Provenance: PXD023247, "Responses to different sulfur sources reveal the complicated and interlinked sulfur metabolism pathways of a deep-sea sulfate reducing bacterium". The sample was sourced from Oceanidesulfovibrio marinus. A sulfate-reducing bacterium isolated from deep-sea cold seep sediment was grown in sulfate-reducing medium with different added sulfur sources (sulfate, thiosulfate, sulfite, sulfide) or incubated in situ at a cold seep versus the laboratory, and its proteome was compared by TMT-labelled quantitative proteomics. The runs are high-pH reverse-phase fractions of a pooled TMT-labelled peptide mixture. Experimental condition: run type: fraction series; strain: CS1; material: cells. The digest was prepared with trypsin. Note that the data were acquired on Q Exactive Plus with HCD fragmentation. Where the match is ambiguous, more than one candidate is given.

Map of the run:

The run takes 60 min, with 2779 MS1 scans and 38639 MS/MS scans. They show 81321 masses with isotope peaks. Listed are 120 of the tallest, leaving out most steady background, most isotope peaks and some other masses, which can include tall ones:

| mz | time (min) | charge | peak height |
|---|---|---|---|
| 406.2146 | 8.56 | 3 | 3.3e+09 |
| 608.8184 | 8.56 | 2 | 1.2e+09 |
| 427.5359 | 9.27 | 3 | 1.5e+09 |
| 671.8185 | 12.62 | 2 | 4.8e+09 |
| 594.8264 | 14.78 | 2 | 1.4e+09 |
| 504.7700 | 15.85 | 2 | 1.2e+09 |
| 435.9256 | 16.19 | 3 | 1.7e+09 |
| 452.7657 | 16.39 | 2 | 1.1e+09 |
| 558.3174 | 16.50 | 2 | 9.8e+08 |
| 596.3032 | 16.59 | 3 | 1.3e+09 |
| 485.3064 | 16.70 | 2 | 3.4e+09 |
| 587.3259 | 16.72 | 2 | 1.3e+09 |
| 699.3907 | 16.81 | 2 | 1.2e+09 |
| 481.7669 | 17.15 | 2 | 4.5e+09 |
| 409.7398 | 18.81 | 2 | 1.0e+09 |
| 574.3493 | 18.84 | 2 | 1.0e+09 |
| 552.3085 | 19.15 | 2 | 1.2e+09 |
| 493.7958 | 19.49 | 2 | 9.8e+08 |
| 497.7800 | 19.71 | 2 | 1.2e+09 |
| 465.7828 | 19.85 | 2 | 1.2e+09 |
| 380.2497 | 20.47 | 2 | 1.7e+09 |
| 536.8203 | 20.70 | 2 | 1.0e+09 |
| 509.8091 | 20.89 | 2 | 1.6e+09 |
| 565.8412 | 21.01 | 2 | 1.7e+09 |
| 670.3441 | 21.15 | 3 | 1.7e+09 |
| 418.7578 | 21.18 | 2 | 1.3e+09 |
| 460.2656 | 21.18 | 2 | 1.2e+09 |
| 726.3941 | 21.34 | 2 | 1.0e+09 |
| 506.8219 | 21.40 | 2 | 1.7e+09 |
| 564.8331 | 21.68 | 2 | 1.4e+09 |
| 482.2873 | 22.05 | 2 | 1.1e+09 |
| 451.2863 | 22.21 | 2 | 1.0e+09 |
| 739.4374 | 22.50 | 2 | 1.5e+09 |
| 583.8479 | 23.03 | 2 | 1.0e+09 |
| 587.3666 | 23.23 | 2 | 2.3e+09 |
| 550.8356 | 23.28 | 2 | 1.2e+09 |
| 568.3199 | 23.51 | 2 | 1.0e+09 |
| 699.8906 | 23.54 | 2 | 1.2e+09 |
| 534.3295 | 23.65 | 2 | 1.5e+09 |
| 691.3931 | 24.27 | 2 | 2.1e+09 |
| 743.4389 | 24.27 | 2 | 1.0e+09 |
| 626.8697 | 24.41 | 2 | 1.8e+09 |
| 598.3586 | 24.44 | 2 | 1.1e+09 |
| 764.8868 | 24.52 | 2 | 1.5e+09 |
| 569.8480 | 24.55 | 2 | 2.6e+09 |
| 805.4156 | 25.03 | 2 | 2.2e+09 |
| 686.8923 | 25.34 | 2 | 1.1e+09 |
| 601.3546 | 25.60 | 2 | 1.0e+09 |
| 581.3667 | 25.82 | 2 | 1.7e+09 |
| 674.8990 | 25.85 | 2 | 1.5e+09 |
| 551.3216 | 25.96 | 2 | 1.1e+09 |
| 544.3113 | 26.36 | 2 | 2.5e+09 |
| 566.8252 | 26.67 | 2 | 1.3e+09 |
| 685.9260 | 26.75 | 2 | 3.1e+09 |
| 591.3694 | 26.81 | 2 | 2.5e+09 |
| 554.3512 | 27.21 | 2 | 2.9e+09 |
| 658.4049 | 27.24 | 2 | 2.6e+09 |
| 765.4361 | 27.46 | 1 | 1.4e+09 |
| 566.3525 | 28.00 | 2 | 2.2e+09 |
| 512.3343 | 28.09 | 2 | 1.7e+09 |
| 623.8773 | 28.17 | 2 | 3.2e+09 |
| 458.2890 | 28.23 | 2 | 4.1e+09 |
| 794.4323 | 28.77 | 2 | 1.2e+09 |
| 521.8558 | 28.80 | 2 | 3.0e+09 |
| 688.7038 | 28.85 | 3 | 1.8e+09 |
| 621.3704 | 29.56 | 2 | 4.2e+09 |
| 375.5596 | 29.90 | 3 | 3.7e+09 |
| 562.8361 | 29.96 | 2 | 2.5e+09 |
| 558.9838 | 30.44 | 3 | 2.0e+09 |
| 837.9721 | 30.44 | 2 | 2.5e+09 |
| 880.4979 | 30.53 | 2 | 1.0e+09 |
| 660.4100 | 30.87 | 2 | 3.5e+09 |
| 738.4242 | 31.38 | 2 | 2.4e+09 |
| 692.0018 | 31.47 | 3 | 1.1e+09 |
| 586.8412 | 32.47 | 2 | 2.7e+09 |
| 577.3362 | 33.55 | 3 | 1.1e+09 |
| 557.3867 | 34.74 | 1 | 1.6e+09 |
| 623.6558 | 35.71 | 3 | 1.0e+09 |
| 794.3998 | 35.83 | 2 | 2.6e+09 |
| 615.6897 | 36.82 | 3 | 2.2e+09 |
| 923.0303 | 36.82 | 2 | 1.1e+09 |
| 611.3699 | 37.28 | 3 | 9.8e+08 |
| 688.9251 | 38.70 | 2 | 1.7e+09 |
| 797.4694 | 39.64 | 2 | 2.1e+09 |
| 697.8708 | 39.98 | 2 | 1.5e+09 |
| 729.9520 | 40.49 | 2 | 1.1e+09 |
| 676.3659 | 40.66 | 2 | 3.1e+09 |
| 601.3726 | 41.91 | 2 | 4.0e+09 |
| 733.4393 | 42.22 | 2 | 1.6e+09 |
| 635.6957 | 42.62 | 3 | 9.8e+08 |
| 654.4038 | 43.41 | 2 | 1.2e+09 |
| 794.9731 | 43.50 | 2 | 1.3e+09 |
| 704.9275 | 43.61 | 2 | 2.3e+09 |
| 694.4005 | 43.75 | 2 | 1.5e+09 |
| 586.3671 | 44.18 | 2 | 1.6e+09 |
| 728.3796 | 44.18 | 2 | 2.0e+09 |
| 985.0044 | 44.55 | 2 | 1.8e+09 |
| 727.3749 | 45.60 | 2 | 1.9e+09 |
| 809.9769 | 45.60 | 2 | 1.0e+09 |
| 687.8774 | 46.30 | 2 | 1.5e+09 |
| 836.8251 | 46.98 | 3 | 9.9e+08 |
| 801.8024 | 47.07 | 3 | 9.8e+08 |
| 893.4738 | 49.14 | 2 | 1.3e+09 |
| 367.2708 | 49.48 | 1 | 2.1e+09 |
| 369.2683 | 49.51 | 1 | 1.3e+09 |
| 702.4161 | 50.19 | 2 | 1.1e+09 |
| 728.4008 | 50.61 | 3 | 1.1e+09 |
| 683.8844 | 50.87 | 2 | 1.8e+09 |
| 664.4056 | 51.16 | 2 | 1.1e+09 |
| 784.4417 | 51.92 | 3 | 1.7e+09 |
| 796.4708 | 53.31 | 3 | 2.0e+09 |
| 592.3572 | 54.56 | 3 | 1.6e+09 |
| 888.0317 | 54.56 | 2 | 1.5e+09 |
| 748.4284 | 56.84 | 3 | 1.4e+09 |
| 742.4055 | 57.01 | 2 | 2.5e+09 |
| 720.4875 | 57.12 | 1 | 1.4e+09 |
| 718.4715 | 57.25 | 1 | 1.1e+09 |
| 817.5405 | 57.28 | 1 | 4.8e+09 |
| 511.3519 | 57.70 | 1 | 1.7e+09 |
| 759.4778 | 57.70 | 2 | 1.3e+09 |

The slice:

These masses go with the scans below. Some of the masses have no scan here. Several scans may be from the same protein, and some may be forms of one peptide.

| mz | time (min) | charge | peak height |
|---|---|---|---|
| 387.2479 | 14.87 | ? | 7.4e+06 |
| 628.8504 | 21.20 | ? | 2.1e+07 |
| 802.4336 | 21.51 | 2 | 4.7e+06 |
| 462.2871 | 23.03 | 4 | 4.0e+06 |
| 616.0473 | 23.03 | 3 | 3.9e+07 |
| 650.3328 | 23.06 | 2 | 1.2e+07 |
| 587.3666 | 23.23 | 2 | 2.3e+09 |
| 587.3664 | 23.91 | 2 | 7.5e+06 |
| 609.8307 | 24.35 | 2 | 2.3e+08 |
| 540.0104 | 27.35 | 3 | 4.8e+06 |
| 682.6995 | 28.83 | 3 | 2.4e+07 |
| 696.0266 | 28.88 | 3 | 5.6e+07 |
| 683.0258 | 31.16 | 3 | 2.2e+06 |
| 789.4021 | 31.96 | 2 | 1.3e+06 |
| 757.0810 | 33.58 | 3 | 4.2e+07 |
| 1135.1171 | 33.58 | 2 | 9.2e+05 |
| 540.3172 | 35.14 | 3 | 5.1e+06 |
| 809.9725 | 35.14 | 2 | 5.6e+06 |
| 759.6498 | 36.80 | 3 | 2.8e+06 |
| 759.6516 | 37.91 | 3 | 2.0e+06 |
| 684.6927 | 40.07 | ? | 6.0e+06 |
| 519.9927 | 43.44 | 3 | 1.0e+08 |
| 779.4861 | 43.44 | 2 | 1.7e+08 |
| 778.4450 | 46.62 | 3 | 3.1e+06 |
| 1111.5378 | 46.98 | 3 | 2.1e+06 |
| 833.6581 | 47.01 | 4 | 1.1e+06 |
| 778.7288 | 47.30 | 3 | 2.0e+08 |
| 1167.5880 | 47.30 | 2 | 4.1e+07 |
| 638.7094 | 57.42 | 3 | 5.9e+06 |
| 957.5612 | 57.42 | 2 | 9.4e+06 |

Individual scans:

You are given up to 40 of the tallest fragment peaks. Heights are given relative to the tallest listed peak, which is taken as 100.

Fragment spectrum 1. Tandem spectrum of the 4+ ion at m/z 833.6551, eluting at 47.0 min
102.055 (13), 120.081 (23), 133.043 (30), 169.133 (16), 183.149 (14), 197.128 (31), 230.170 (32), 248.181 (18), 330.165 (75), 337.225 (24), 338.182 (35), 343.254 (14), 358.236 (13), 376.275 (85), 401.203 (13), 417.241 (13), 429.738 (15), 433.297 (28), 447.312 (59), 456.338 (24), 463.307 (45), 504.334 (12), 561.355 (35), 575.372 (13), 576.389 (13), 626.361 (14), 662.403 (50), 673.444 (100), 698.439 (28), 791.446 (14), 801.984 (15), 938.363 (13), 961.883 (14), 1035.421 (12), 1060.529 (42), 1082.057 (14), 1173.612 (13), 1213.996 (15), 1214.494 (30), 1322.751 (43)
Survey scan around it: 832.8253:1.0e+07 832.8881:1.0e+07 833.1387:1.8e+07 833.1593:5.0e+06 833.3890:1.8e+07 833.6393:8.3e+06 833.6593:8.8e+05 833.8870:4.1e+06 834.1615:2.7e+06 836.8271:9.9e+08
Best candidate: (tmt)-LIGGQC(cam)SDIEGGSFC(cam)C(cam)TLDAQC(cam)PLSK(tmt) (0.90)
Ions assigned: y1 376.275; y2 463.307; y3 576.389; y4 673.444; y4(2+) 337.225; y5(2+) 417.241; b1 343.254; b2 456.338; b5 698.439; b8 1060.529; b9 1173.612; int. TLD 330.165; int. TLDA 401.203; imm E 102.055; imm F 120.081; imm C(cam) 133.043; intact tag 230.170

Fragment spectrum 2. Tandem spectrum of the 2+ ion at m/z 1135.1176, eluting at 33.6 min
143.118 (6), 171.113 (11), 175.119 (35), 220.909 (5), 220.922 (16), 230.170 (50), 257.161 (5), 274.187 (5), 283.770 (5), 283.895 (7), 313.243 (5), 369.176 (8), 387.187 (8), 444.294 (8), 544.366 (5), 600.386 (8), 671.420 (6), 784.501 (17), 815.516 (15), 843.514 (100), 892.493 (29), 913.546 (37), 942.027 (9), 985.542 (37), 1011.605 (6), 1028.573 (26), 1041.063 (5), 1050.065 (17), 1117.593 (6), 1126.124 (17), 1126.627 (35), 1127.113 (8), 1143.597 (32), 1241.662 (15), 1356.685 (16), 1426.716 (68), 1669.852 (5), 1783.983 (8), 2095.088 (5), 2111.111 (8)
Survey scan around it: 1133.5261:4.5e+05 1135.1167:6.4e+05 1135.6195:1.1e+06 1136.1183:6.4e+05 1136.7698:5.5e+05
Best candidate: AVESVK(tmt)PADDDELAGVGIVR (0.99)
Ions assigned: y1 175.119; y2 274.187; y4 444.294; y6 600.386; y7 671.420; y8 784.501; y9 913.546; y10 1028.573; y11 1143.597; y14 1426.716; y15 1783.983; y15(2+) 892.493; y16(2+) 942.027; y17(2+) 985.542; y18(2+) 1050.065; b2 171.113; b4 387.187; b6 843.514; b8 1011.605; b9 1126.627; b10 1241.662; b11 1356.685; b14 1669.852; y2-NH3 257.161; y18-H2O(2+) 1041.063; b4-H2O 369.176; a2 143.118; a6 815.516; int. SVK(tmt) 544.366; intact tag 230.170

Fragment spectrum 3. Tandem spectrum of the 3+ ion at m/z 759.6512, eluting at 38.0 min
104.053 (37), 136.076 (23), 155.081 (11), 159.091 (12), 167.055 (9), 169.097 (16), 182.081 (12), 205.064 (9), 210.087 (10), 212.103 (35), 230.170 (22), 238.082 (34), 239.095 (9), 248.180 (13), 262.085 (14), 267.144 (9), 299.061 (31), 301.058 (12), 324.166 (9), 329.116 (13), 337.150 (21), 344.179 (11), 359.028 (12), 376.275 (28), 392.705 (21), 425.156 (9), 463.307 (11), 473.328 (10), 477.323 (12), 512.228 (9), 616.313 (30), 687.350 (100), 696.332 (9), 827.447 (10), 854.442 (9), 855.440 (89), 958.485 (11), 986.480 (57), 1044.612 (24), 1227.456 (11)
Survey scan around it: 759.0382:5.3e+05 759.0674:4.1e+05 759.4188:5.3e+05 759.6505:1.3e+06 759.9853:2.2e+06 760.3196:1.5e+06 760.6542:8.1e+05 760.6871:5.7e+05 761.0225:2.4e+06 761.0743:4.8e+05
Best candidate: (tmt)-EEGAAPAMPGGM(ox)GGMGGMGGM(ox)Y (0.35); else (tmt)-EEGAAPAMPGGMGGM(ox)GGMGGM(ox)Y (0.25); else (tmt)-EEGAAPAMPGGMGGMGGM(ox)GGM(ox)Y (0.25)
Too few site-determining ions to place the modification firmly.
Ions assigned, assuming the first: y1 182.081; y2 329.116; b4 616.313; b5 687.350; b7 855.440; b8 986.480; y14-CH4SO 1227.456; a7 827.447; a8 958.485; int. PG 155.081; int. AP 169.097; int. GM(ox) 205.064; int. PGG 212.103; int. GGM(ox) 262.085; imm M 104.053; imm Y 136.076; intact tag 230.170

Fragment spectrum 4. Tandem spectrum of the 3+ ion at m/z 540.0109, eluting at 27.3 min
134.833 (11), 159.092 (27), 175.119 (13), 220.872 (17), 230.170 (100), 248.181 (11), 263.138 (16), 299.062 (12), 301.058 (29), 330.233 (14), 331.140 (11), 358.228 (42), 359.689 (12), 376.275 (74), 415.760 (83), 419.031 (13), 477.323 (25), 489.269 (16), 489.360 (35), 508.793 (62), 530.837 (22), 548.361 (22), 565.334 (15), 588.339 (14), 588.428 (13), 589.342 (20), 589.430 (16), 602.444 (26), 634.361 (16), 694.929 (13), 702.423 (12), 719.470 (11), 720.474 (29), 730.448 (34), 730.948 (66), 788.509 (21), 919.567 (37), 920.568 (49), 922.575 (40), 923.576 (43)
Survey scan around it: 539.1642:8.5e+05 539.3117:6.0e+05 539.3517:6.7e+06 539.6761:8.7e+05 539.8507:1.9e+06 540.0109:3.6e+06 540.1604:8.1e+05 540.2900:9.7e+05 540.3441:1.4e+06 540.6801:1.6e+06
Best candidate: (tmt)-AK(tmt)GDADLLK(tmt) (0.99)
Ions assigned: y1 376.275; y2 489.360; y3 602.444; y5 788.509; b4(2+) 415.760; b6(2+) 508.793; b7(2+) 565.334; intact tag 230.170

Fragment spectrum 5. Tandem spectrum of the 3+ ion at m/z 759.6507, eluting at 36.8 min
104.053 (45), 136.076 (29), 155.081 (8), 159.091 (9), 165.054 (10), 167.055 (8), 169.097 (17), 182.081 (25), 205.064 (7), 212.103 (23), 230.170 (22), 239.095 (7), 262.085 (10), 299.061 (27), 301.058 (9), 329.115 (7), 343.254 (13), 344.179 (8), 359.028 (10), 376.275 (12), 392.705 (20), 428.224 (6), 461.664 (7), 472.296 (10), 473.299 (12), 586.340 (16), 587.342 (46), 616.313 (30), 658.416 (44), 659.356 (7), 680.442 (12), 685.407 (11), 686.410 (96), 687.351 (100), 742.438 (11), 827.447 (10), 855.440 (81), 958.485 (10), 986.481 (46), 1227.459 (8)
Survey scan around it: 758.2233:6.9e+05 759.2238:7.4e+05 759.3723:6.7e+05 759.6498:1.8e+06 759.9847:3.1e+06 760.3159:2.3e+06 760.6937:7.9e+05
Best candidate: (tmt)-EEGAAPAMPGGM(ox)GGMGGMGGM(ox)Y (0.25); else (tmt)-EEGAAPAMPGGMGGMGGM(ox)GGM(ox)Y (0.20); else (tmt)-EEGAAPAMPGGMGGM(ox)GGMGGM(ox)Y (0.20); else (tmt)-EEGAAPAMPGGM(ox)GGMGGM(ox)GGMY (0.10)
Too few site-determining ions to place the modification firmly.
Ions assigned, assuming the first: y1 182.081; y2 329.115; b4 616.313; b5 687.351; b7 855.440; b8 986.481; y14-CH4SO 1227.459; a5 659.356; a7 827.447; a8 958.485; int. PG 155.081; int. AP 169.097; int. GM(ox) 205.064; int. PGG 212.103; int. GGM(ox) 262.085; imm M 104.053; imm Y 136.076; intact tag 230.170

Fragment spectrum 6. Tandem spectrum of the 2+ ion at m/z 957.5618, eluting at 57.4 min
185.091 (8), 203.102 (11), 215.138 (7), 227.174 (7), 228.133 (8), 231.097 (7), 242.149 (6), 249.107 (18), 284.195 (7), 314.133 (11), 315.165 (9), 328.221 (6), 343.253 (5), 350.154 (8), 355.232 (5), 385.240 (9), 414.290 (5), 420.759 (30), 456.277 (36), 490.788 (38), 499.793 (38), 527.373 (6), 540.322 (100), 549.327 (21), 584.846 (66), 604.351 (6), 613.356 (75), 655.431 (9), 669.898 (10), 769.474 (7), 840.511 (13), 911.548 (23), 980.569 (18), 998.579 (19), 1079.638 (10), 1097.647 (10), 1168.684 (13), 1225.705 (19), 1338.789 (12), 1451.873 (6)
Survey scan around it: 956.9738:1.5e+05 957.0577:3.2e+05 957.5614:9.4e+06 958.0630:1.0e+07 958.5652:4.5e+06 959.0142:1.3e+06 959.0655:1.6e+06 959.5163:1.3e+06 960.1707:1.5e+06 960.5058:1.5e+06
Best candidate: (tmt)-IALQNAASVAGLLLTTE (0.99)
Ions assigned: y2 249.107; y3 350.154; b1 343.253; b2 414.290; b3 527.373; b4 655.431; b5 769.474; b6 840.511; b7 911.548; b8 998.579; b9 1097.647; b10 1168.684; b11 1225.705; b12 1338.789; b13 1451.873; y2-H2O 231.097; b8-H2O 980.569; b9-H2O 1079.638; int. VAG 228.133; int. AGL 242.149; int. GLL 284.195; int. SVAG 315.165; int. LLT 328.221; int. AGLL 355.232

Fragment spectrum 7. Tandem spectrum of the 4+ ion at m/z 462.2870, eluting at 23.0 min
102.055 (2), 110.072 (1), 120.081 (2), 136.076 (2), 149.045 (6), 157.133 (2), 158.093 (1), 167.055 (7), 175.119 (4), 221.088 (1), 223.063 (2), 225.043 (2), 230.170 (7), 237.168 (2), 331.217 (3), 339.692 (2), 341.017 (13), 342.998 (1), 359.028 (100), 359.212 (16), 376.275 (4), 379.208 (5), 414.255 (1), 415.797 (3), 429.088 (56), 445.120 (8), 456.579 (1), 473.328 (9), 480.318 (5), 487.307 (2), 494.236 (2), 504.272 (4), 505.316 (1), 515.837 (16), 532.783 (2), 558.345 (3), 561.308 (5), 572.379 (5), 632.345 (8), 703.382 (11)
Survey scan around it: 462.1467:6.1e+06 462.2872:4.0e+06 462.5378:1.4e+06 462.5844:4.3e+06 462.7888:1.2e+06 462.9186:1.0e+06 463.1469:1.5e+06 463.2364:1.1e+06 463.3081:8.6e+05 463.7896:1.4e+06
Best candidate: (tmt)-TTEAAIAEK(tmt)PK(tmt) (0.99)
Ions assigned: y1 376.275; y2 473.328; y2(2+) 237.168; y3(2+) 415.797; y4(2+) 480.318; y5(2+) 515.837; y6(2+) 572.379; b1 331.217; b3 561.308; b4 632.345; b5 703.382; b2-H2O 414.255; int. AEK(tmt) 558.345; imm E 102.055; intact tag 230.170

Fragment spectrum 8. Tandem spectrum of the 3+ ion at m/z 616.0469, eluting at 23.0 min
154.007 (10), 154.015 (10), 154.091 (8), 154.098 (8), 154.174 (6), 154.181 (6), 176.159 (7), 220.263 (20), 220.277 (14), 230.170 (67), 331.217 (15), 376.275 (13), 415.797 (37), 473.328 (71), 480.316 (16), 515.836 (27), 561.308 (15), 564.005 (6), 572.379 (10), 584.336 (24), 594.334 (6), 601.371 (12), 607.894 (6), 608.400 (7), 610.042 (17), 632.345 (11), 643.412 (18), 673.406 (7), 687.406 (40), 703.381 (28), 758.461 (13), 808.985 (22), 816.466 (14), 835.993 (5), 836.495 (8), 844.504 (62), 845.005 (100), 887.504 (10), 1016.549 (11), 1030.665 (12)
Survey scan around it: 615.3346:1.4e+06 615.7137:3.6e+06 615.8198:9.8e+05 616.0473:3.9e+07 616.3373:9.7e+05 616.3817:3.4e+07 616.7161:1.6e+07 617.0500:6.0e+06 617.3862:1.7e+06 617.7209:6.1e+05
Same neutral mass as scan 7, in a different charge state and at about the same time. Recurring here: scan 7's b4, b5, y1, y2, y3(2+), y4(2+), y5(2+) and y6(2+).
Best candidate: (tmt)-TTEAAIAEK(tmt)PK(tmt) (0.99)
Ions assigned: y1 376.275; y2 473.328; y3(2+) 415.797; y4(2+) 480.316; y5 1030.665; y5(2+) 515.836; y6(2+) 572.379; y7(2+) 607.894; y8(2+) 643.412; y10(2+) 758.461; b1 331.217; b3 561.308; b4 632.345; b5 703.381; b6 816.466; b7 887.504; b8 1016.549; b9(2+) 687.406; prec-H2O(3+) 610.042; intact tag 230.170; y7(2+)+i 608.400

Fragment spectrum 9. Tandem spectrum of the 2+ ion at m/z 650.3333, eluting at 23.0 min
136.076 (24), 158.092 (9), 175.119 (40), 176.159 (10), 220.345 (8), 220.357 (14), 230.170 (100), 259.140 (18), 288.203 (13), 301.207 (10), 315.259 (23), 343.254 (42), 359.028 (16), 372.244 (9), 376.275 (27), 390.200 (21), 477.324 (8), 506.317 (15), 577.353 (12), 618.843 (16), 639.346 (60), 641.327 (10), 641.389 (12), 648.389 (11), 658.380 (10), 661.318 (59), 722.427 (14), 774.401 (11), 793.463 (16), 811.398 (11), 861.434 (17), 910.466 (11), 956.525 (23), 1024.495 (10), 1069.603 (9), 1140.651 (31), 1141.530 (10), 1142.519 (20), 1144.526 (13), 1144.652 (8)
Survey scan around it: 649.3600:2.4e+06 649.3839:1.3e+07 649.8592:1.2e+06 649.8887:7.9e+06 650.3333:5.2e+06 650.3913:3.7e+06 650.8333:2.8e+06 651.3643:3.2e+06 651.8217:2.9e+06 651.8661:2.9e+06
Best candidate: (tmt)-C(cam)VGDLSYTR (0.99)
Ions assigned: y1 175.119; y5 639.346; y7 811.398; y8 910.466; b1 390.200; b4 661.318; b5 774.401; b6 861.434; b7 1024.495; y1-NH3 158.092; y2-NH3 259.140; prec-H2O(2+) 641.327; imm Y 136.076; intact tag 230.170

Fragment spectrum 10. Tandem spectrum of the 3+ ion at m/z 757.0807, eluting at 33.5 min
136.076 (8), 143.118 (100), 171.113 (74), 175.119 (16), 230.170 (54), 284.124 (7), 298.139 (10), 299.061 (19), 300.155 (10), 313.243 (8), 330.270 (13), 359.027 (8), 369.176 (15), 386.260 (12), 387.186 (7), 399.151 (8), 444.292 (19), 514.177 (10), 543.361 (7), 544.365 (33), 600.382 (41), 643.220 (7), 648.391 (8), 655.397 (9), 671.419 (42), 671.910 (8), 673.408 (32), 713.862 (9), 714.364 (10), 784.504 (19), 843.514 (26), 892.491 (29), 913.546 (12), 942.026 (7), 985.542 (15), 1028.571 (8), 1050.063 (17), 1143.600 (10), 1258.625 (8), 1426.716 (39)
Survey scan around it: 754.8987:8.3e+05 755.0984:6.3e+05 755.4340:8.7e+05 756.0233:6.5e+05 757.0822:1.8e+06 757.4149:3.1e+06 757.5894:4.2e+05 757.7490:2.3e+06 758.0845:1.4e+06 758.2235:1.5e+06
Same neutral mass as scan 2, at another charge and at about the same time. Recurring here: that scan's y9, y10, y11, y14, y15(2+), y16(2+), y17(2+) and y18(2+).
Best candidate: AVESVK(tmt)PADDDELAGVGIVR (0.99)
Ions assigned: y1 175.119; y4 444.292; y5 543.361; y6 600.382; y7 671.419; y8 784.504; y9 913.546; y10 1028.571; y11 1143.600; y12 1258.625; y14 1426.716; y14(2+) 713.862; y15(2+) 892.491; y16(2+) 942.026; y17(2+) 985.542; y18(2+) 1050.063; b2 171.113; b3 300.155; b4 387.186; b6 843.514; b4-H2O 369.176; a2 143.118; int. PAD 284.124; int. PADD 399.151; int. PADDD 514.177; int. SVK(tmt) 544.365; int. PADDDE 643.220; int. ESVK(tmt) 673.408; intact tag 230.170; y14(2+)+i 714.364

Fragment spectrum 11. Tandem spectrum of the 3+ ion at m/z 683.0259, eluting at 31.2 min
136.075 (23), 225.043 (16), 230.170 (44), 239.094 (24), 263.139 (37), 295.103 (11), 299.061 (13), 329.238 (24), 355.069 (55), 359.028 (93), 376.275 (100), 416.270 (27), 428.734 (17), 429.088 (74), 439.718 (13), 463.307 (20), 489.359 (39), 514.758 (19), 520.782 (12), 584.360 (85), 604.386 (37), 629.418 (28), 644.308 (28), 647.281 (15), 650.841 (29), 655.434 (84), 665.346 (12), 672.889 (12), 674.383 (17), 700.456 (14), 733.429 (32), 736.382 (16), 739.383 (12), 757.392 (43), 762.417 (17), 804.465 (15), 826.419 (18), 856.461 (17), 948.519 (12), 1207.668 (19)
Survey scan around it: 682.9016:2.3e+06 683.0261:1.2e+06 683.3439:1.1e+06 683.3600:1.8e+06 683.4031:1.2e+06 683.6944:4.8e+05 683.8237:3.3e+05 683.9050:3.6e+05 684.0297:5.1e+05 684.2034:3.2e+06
Best candidate: (tmt)-EN(-nh3)STIVDGAGSAEDIK(tmt) (0.70)
Ions assigned: y1 376.275; y2 489.359; y3 604.386; y4 733.429; y5 804.465; y7 948.519; b4 644.308; b5 757.392; b6 856.461; b5-H2O 739.383; intact tag 230.170

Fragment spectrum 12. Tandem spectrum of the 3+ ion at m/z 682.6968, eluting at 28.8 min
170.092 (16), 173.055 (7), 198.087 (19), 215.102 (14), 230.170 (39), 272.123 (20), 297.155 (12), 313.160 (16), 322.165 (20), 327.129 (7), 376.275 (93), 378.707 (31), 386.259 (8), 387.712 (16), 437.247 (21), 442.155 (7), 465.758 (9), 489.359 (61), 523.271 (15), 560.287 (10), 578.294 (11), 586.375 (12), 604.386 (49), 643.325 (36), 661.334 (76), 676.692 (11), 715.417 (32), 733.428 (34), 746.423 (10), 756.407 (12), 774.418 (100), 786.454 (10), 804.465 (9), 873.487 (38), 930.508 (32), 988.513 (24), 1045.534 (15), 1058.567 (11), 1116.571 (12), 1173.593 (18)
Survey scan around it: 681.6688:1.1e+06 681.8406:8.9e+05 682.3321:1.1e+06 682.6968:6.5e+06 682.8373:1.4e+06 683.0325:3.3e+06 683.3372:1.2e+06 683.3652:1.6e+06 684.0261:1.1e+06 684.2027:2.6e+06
Best candidate: unknown

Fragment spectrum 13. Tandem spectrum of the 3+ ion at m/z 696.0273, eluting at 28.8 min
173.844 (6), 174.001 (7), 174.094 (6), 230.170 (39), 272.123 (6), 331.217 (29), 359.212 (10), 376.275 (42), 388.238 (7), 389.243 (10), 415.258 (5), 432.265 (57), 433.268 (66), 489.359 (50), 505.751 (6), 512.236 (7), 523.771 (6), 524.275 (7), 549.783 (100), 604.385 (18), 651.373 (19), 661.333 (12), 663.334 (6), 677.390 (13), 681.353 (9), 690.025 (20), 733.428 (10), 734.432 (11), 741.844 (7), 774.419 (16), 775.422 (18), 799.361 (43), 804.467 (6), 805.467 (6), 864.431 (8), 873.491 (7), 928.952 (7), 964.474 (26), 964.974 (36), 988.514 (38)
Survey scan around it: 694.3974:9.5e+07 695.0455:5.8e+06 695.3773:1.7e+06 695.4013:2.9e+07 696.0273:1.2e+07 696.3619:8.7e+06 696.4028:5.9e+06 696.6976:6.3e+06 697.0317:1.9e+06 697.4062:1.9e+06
Best candidate: unknown

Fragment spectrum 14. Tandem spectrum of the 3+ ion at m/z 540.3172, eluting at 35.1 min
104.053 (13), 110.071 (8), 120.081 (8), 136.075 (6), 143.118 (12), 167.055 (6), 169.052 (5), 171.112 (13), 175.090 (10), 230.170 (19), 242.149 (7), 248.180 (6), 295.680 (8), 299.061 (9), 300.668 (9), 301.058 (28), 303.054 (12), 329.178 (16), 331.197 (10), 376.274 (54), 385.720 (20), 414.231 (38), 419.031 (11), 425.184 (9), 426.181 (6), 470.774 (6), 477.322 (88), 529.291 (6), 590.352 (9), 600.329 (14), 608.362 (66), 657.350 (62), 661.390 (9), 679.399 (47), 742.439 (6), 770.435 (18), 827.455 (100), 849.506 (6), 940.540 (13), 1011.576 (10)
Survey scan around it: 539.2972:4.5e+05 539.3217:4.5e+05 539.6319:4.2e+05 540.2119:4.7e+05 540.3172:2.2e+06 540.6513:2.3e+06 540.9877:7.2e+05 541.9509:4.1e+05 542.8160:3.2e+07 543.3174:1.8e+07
Best candidate: (tmt)-NQGAGLGLAMTK(tmt) (0.99)
Ions assigned: y1 376.274; y2 477.322; y3 608.362; y4 679.399; y6 849.506; b3 529.291; b4 600.329; b5 657.350; b6 770.435; b7 827.455; b8 940.540; b9 1011.576; y3-H2O 590.352; y3-H2O(2+) 295.680; y4-H2O 661.390; y4-H2O(2+) 331.197; a6 742.439; int. GL-CO 143.118; int. GL 171.112; int. AGL 242.149; imm M 104.053; intact tag 230.170

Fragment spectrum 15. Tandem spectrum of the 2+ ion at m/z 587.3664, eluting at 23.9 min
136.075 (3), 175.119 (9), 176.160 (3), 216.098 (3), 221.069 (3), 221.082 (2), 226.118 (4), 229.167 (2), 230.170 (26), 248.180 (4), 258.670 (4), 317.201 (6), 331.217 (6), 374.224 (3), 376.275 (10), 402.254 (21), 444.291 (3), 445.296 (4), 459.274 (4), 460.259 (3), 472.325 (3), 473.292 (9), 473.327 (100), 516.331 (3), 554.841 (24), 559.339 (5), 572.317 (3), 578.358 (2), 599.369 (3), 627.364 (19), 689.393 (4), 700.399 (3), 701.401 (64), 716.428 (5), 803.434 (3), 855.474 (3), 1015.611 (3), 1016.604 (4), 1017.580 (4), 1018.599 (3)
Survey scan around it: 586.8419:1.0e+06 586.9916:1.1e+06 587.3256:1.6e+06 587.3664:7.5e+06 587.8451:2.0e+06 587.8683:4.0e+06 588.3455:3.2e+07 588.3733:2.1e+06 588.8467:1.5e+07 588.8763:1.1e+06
Best candidate: (tmt)-SGVIDPK(tmt) (0.40)
Ions assigned: y1 376.275; y2 473.327; b1 317.201; b2 374.224; b3 473.292; b5 701.401; a3 445.296; prec-H2O(2+) 578.358; intact tag 230.170

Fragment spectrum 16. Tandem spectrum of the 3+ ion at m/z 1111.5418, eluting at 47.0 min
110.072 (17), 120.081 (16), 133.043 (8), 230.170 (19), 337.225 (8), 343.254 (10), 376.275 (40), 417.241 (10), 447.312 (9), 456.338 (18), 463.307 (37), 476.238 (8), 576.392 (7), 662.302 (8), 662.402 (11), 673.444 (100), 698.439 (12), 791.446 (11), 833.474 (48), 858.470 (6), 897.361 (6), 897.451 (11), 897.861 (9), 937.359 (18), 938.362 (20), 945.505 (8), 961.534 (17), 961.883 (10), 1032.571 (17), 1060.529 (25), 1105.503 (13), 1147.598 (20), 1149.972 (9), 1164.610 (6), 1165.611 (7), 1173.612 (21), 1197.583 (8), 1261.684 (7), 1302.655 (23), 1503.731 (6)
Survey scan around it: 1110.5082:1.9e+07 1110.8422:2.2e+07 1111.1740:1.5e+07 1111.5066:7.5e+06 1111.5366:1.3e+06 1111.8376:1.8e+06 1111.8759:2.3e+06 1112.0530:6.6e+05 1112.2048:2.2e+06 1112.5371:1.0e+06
Best candidate: (tmt)-LIGGQC(cam)SDIEGGSFC(cam)C(cam)TLDAQC(cam)PLSK(tmt) as its M+1 isotope (0.90)
Ions assigned: y1 376.275; y2 463.307; y3 576.392; y4 673.444; y4(2+) 337.225; y5 833.474; y5(2+) 417.241; y6 961.534; y7 1032.571; y8 1147.598; b1 343.254; b2 456.338; b5 698.439; b6 858.470; b7 945.505; b8 1060.529; b9 1173.612; b10 1302.655; b13 1503.731; imm F 120.081; imm C(cam) 133.043; intact tag 230.170

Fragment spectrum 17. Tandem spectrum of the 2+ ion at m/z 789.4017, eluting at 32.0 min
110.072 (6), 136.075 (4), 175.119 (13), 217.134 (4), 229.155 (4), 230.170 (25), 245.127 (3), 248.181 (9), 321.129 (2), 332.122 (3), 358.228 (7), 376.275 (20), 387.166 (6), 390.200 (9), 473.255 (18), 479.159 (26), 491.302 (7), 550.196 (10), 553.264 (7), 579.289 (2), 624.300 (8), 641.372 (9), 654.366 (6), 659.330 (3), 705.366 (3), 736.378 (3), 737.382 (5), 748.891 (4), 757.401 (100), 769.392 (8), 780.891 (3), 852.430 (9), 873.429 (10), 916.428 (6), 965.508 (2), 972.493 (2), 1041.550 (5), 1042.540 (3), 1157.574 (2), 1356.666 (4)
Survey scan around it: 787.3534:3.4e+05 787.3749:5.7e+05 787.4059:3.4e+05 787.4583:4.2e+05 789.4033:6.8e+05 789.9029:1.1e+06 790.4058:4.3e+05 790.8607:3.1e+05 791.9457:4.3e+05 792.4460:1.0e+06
Best candidate: (tmt)-QDWVDVNAM(ox)VR (0.99)
Ions assigned: y1 175.119; y6 705.366; b1 358.228; b2 473.255; b3 659.330; b5 873.429; b6 972.493; b8 1157.574; y6-CH4SO 641.372; y9-CH4SO 1041.550; prec-CH4SO(2+) 757.401; prec-NH3(2+) 780.891; intact tag 230.170

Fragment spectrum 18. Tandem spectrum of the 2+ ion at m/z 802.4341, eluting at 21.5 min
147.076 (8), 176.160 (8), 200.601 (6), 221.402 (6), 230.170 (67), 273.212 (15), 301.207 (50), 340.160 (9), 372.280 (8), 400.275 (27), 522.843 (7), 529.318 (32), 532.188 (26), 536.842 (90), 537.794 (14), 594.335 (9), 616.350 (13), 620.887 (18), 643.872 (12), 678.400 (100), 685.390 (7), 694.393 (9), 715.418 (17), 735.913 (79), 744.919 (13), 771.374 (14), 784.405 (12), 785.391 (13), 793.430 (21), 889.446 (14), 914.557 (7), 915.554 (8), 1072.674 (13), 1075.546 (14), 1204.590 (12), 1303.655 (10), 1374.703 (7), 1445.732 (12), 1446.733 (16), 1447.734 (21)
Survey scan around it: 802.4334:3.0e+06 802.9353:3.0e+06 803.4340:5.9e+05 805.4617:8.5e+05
Best candidate: (tmt)-AVESVK(tmt)PADDD (0.99)
Ions assigned: y5 532.188; y6 889.446; y8 1075.546; y9 1204.590; y10 1303.655; b1 301.207; b2 400.275; b3 529.318; b4 616.350; b5 715.418; b6 1072.674; b6(2+) 536.842; b8(2+) 620.887; b9(2+) 678.400; b10(2+) 735.913; a1 273.212; a2 372.280; prec-H2O(2+) 793.430; intact tag 230.170

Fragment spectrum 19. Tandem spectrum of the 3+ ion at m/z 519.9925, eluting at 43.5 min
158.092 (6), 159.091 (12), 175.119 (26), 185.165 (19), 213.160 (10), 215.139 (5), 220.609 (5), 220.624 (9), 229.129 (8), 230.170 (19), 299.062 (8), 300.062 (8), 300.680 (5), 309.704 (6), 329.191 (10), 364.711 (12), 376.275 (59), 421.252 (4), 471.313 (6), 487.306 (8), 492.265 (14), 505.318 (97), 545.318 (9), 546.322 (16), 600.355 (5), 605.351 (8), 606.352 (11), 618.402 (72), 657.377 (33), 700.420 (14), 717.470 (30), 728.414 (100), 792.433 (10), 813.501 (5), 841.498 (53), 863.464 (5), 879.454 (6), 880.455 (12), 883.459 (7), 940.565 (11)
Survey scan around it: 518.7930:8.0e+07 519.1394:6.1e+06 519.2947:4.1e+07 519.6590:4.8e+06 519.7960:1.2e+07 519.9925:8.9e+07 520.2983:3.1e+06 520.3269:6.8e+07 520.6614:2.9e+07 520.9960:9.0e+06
Best candidate: (tmt)-AGLEGAIVLEK(tmt) (0.99)
Ions assigned: y1 376.275; y2 505.318; y3 618.402; y3(2+) 309.704; y4 717.470; b3 471.313; b4 600.355; b5 657.377; b6 728.414; b7 841.498; b8 940.565; y2-H2O 487.306; a6 700.420; a7 813.501; int. IV-CO 185.165; int. IV 213.160; intact tag 230.170

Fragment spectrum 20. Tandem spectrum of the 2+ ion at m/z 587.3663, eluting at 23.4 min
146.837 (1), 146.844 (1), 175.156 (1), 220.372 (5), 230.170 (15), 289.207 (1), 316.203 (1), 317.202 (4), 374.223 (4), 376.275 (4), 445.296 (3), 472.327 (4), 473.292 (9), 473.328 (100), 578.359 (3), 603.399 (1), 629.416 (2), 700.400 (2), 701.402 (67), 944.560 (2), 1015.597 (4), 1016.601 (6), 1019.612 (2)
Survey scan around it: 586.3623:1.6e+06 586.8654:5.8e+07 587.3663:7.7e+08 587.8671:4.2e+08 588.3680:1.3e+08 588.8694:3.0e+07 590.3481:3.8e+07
Best candidate: (tmt)-SGVIDPK(tmt) (0.65)
Ions assigned: y1 376.275; y2 473.328; b1 317.202; b2 374.223; b3 473.292; b5 701.402; a1 289.207; a3 445.296; prec-H2O(2+) 578.359; intact tag 230.170

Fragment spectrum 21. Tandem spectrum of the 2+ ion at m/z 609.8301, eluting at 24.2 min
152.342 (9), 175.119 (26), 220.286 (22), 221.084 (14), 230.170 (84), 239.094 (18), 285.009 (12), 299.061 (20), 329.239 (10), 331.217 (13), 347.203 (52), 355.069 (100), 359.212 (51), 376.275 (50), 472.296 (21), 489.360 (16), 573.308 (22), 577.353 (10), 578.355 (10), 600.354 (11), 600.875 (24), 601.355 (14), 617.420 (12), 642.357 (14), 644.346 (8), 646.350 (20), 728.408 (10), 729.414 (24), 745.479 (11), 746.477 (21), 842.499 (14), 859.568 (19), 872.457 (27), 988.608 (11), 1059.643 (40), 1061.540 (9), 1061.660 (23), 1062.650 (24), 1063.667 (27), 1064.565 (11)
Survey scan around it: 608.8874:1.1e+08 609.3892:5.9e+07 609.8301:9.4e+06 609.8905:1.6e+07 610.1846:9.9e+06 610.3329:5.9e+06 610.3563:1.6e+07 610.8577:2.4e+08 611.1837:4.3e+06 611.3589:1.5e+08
Best candidate: (tmt)-VEDALN(deam)ATR (0.99)
Ions assigned: y1 175.119; y3 347.203; y6 646.350; b1 329.239; b3 573.308; b4 644.346; b6 872.457; intact tag 230.170

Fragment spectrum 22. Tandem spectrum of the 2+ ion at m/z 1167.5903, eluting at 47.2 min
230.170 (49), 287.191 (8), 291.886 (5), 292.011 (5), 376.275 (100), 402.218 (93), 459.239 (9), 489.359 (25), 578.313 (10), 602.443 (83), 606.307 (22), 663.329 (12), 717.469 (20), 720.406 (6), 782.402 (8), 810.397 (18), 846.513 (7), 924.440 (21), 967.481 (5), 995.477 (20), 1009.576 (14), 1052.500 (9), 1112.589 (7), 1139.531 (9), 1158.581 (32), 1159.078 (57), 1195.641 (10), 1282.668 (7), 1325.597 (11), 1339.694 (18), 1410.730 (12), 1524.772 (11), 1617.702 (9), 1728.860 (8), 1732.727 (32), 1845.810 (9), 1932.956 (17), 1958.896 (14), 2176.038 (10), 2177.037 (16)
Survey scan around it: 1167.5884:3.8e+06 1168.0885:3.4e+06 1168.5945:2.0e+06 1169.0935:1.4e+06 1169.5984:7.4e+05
Best candidate: (tmt)-GDGFGFNAGSGEYEDLIK(tmt) (0.99)
Ions assigned: y1 376.275; y2 489.359; y3 602.443; y4 717.469; y5 846.513; y6 1009.576; y8 1195.641; y9 1282.668; y10 1339.694; y11 1410.730; y12 1524.772; y14 1728.860; y16 1932.956; b1 287.191; b2 402.218; b3 459.239; b4 606.307; b5 663.329; b6 810.397; b7 924.440; b8 995.477; b9 1052.500; b10 1139.531; b12 1325.597; b14 1617.702; b15 1732.727; b16 1845.810; b17 1958.896; a4 578.313; a6 782.402; a8 967.481; prec-H2O(2+) 1158.581; prec-NH3(2+) 1159.078; intact tag 230.170

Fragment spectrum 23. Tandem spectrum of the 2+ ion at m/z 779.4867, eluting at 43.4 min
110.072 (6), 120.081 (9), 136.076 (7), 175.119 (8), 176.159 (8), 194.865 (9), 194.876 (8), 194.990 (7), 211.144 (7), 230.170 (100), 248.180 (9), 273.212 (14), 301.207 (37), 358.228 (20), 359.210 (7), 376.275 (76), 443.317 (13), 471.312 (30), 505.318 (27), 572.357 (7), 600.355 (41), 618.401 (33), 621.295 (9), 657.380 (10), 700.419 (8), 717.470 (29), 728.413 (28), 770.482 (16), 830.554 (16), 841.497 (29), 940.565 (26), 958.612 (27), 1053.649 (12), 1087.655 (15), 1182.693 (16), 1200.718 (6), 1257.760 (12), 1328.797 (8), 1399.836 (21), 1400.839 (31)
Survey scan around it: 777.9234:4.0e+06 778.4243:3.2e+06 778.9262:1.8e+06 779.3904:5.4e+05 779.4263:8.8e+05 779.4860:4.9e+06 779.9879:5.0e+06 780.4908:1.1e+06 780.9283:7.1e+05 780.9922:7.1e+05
Same neutral mass as scan 19, in a different charge state and at about the same time. Shared peaks include that scan's b5, b6, b7, b8, y1, y2, y3 and y4.
Best candidate: (tmt)-AGLEGAIVLEK(tmt) (0.99)
Ions assigned: y1 376.275; y2 505.318; y3 618.401; y4 717.470; y5 830.554; y7 958.612; y8 1087.655; y10 1257.760; b1 301.207; b2 358.228; b3 471.312; b4 600.355; b5 657.380; b6 728.413; b7 841.497; b8 940.565; b9 1053.649; b10 1182.693; a1 273.212; a3 443.317; a4 572.357; a6 700.419; prec-H2O(2+) 770.482; intact tag 230.170

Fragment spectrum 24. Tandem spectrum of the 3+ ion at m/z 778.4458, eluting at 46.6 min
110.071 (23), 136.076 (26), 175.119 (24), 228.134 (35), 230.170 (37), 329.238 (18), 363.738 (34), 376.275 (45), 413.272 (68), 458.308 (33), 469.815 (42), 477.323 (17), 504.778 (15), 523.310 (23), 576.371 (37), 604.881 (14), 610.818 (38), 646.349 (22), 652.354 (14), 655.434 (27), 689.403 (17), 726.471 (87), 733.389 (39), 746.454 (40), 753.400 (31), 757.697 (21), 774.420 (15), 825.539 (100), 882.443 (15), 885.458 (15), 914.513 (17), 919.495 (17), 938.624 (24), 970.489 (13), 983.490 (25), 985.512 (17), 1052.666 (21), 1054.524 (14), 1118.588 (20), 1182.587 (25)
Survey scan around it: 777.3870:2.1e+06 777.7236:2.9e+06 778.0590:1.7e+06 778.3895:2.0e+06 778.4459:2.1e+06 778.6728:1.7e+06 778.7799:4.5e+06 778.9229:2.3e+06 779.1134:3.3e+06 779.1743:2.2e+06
Best candidate: (tmt)-IVGGVAVINVGAATETEM(ox)K(tmt) (0.99)
Ions assigned: y1 376.275; y2 523.310; y3 652.354; y4 753.400; y5 882.443; y6 983.490; y7 1054.524; y9 1182.587; b5 655.434; b6 726.471; b7 825.539; b8 938.624; b9 1052.666; y4-CH4SO 689.403; y6-CH4SO 919.495; y9-CH4SO 1118.588; int. GVA 228.134; intact tag 230.170

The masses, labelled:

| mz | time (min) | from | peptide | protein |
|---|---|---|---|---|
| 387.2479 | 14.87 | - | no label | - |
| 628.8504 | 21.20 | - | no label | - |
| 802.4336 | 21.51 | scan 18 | (tmt)-AVESVK(tmt)PADDD | groL |
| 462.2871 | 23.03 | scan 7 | (tmt)-TTEAAIAEK(tmt)PK(tmt) | groL |
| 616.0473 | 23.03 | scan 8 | (tmt)-TTEAAIAEK(tmt)PK(tmt) | groL |
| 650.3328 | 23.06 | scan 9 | (tmt)-C(cam)VGDLSYTR | histidine kinase (A0A6P1ZMQ7) |
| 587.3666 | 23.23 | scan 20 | (tmt)-SGVIDPK(tmt) (uncertain) | groL, if the peptide is right |
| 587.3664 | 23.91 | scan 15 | (tmt)-SGVIDPK(tmt) (only a guess) | groL, if the peptide is right |
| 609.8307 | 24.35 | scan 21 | (tmt)-VEDALN(deam)ATR | groL |
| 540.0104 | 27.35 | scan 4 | (tmt)-AK(tmt)GDADLLK(tmt) | histidine kinase (A0A6P1ZMQ7) |
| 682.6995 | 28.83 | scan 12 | no label | - |
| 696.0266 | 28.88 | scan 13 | no label | - |
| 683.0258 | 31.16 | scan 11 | (tmt)-EN(-nh3)STIVDGAGSAEDIK(tmt) (uncertain) | groL, if the peptide is right |
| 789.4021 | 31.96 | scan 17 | (tmt)-QDWVDVNAM(ox)VR | histidine kinase (A0A6P1ZMQ7) |
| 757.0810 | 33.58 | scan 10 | AVESVK(tmt)PADDDELAGVGIVR | groL |
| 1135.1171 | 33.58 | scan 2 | AVESVK(tmt)PADDDELAGVGIVR | groL |
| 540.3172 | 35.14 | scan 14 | (tmt)-NQGAGLGLAMTK(tmt) | histidine kinase (A0A6P1ZMQ7) |
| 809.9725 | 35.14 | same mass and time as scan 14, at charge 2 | (tmt)-NQGAGLGLAMTK(tmt) | histidine kinase (A0A6P1ZMQ7) |
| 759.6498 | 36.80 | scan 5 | (tmt)-EEGAAPAMPGGM(ox)GGMGGMGGM(ox)Y (only a guess) | groL, if the peptide is right |
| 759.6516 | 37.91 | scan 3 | (tmt)-EEGAAPAMPGGM(ox)GGMGGMGGM(ox)Y (site uncertain) | groL |
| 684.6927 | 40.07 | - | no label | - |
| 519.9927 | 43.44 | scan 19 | (tmt)-AGLEGAIVLEK(tmt) | groL |
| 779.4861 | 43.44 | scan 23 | (tmt)-AGLEGAIVLEK(tmt) | groL |
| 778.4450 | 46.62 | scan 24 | (tmt)-IVGGVAVINVGAATETEM(ox)K(tmt) | groL |
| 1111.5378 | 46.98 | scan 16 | (tmt)-LIGGQC(cam)SDIEGGSFC(cam)C(cam)TLDAQC(cam)PLSK(tmt) as its M+1 isotope | histidine kinase (A0A6P1ZMQ7) |
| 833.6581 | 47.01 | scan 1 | (tmt)-LIGGQC(cam)SDIEGGSFC(cam)C(cam)TLDAQC(cam)PLSK(tmt) | histidine kinase (A0A6P1ZMQ7) |
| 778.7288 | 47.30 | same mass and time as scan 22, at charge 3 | (tmt)-GDGFGFNAGSGEYEDLIK(tmt) | groL |
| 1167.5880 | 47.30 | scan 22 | (tmt)-GDGFGFNAGSGEYEDLIK(tmt) | groL |
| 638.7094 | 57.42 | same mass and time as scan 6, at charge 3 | (tmt)-IALQNAASVAGLLLTTE | groL |
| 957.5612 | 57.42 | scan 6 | (tmt)-IALQNAASVAGLLLTTE | groL |

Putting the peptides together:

- Scans 1, 4, 9, 14, 16 and 17: 5 peptides of histidine kinase (DQK91_03305, A0A6P1ZMQ7). These scans cover residues 141-149, 190-215, 349-359, 387-395 and 454-465 of its 514 residues.
- Scans 2, 3, 6, 7, 8, 10, 18, 19, 21, 22, 23 and 24: 9 peptides of Chaperonin GroEL (groL, A0A6P1ZMB9). These scans cover residues 371-389, 395-403, 424-443, 457-467, 473-490 and 502-548 of its 548 residues. Scans 5, 11, 15 and 20 may belong here too.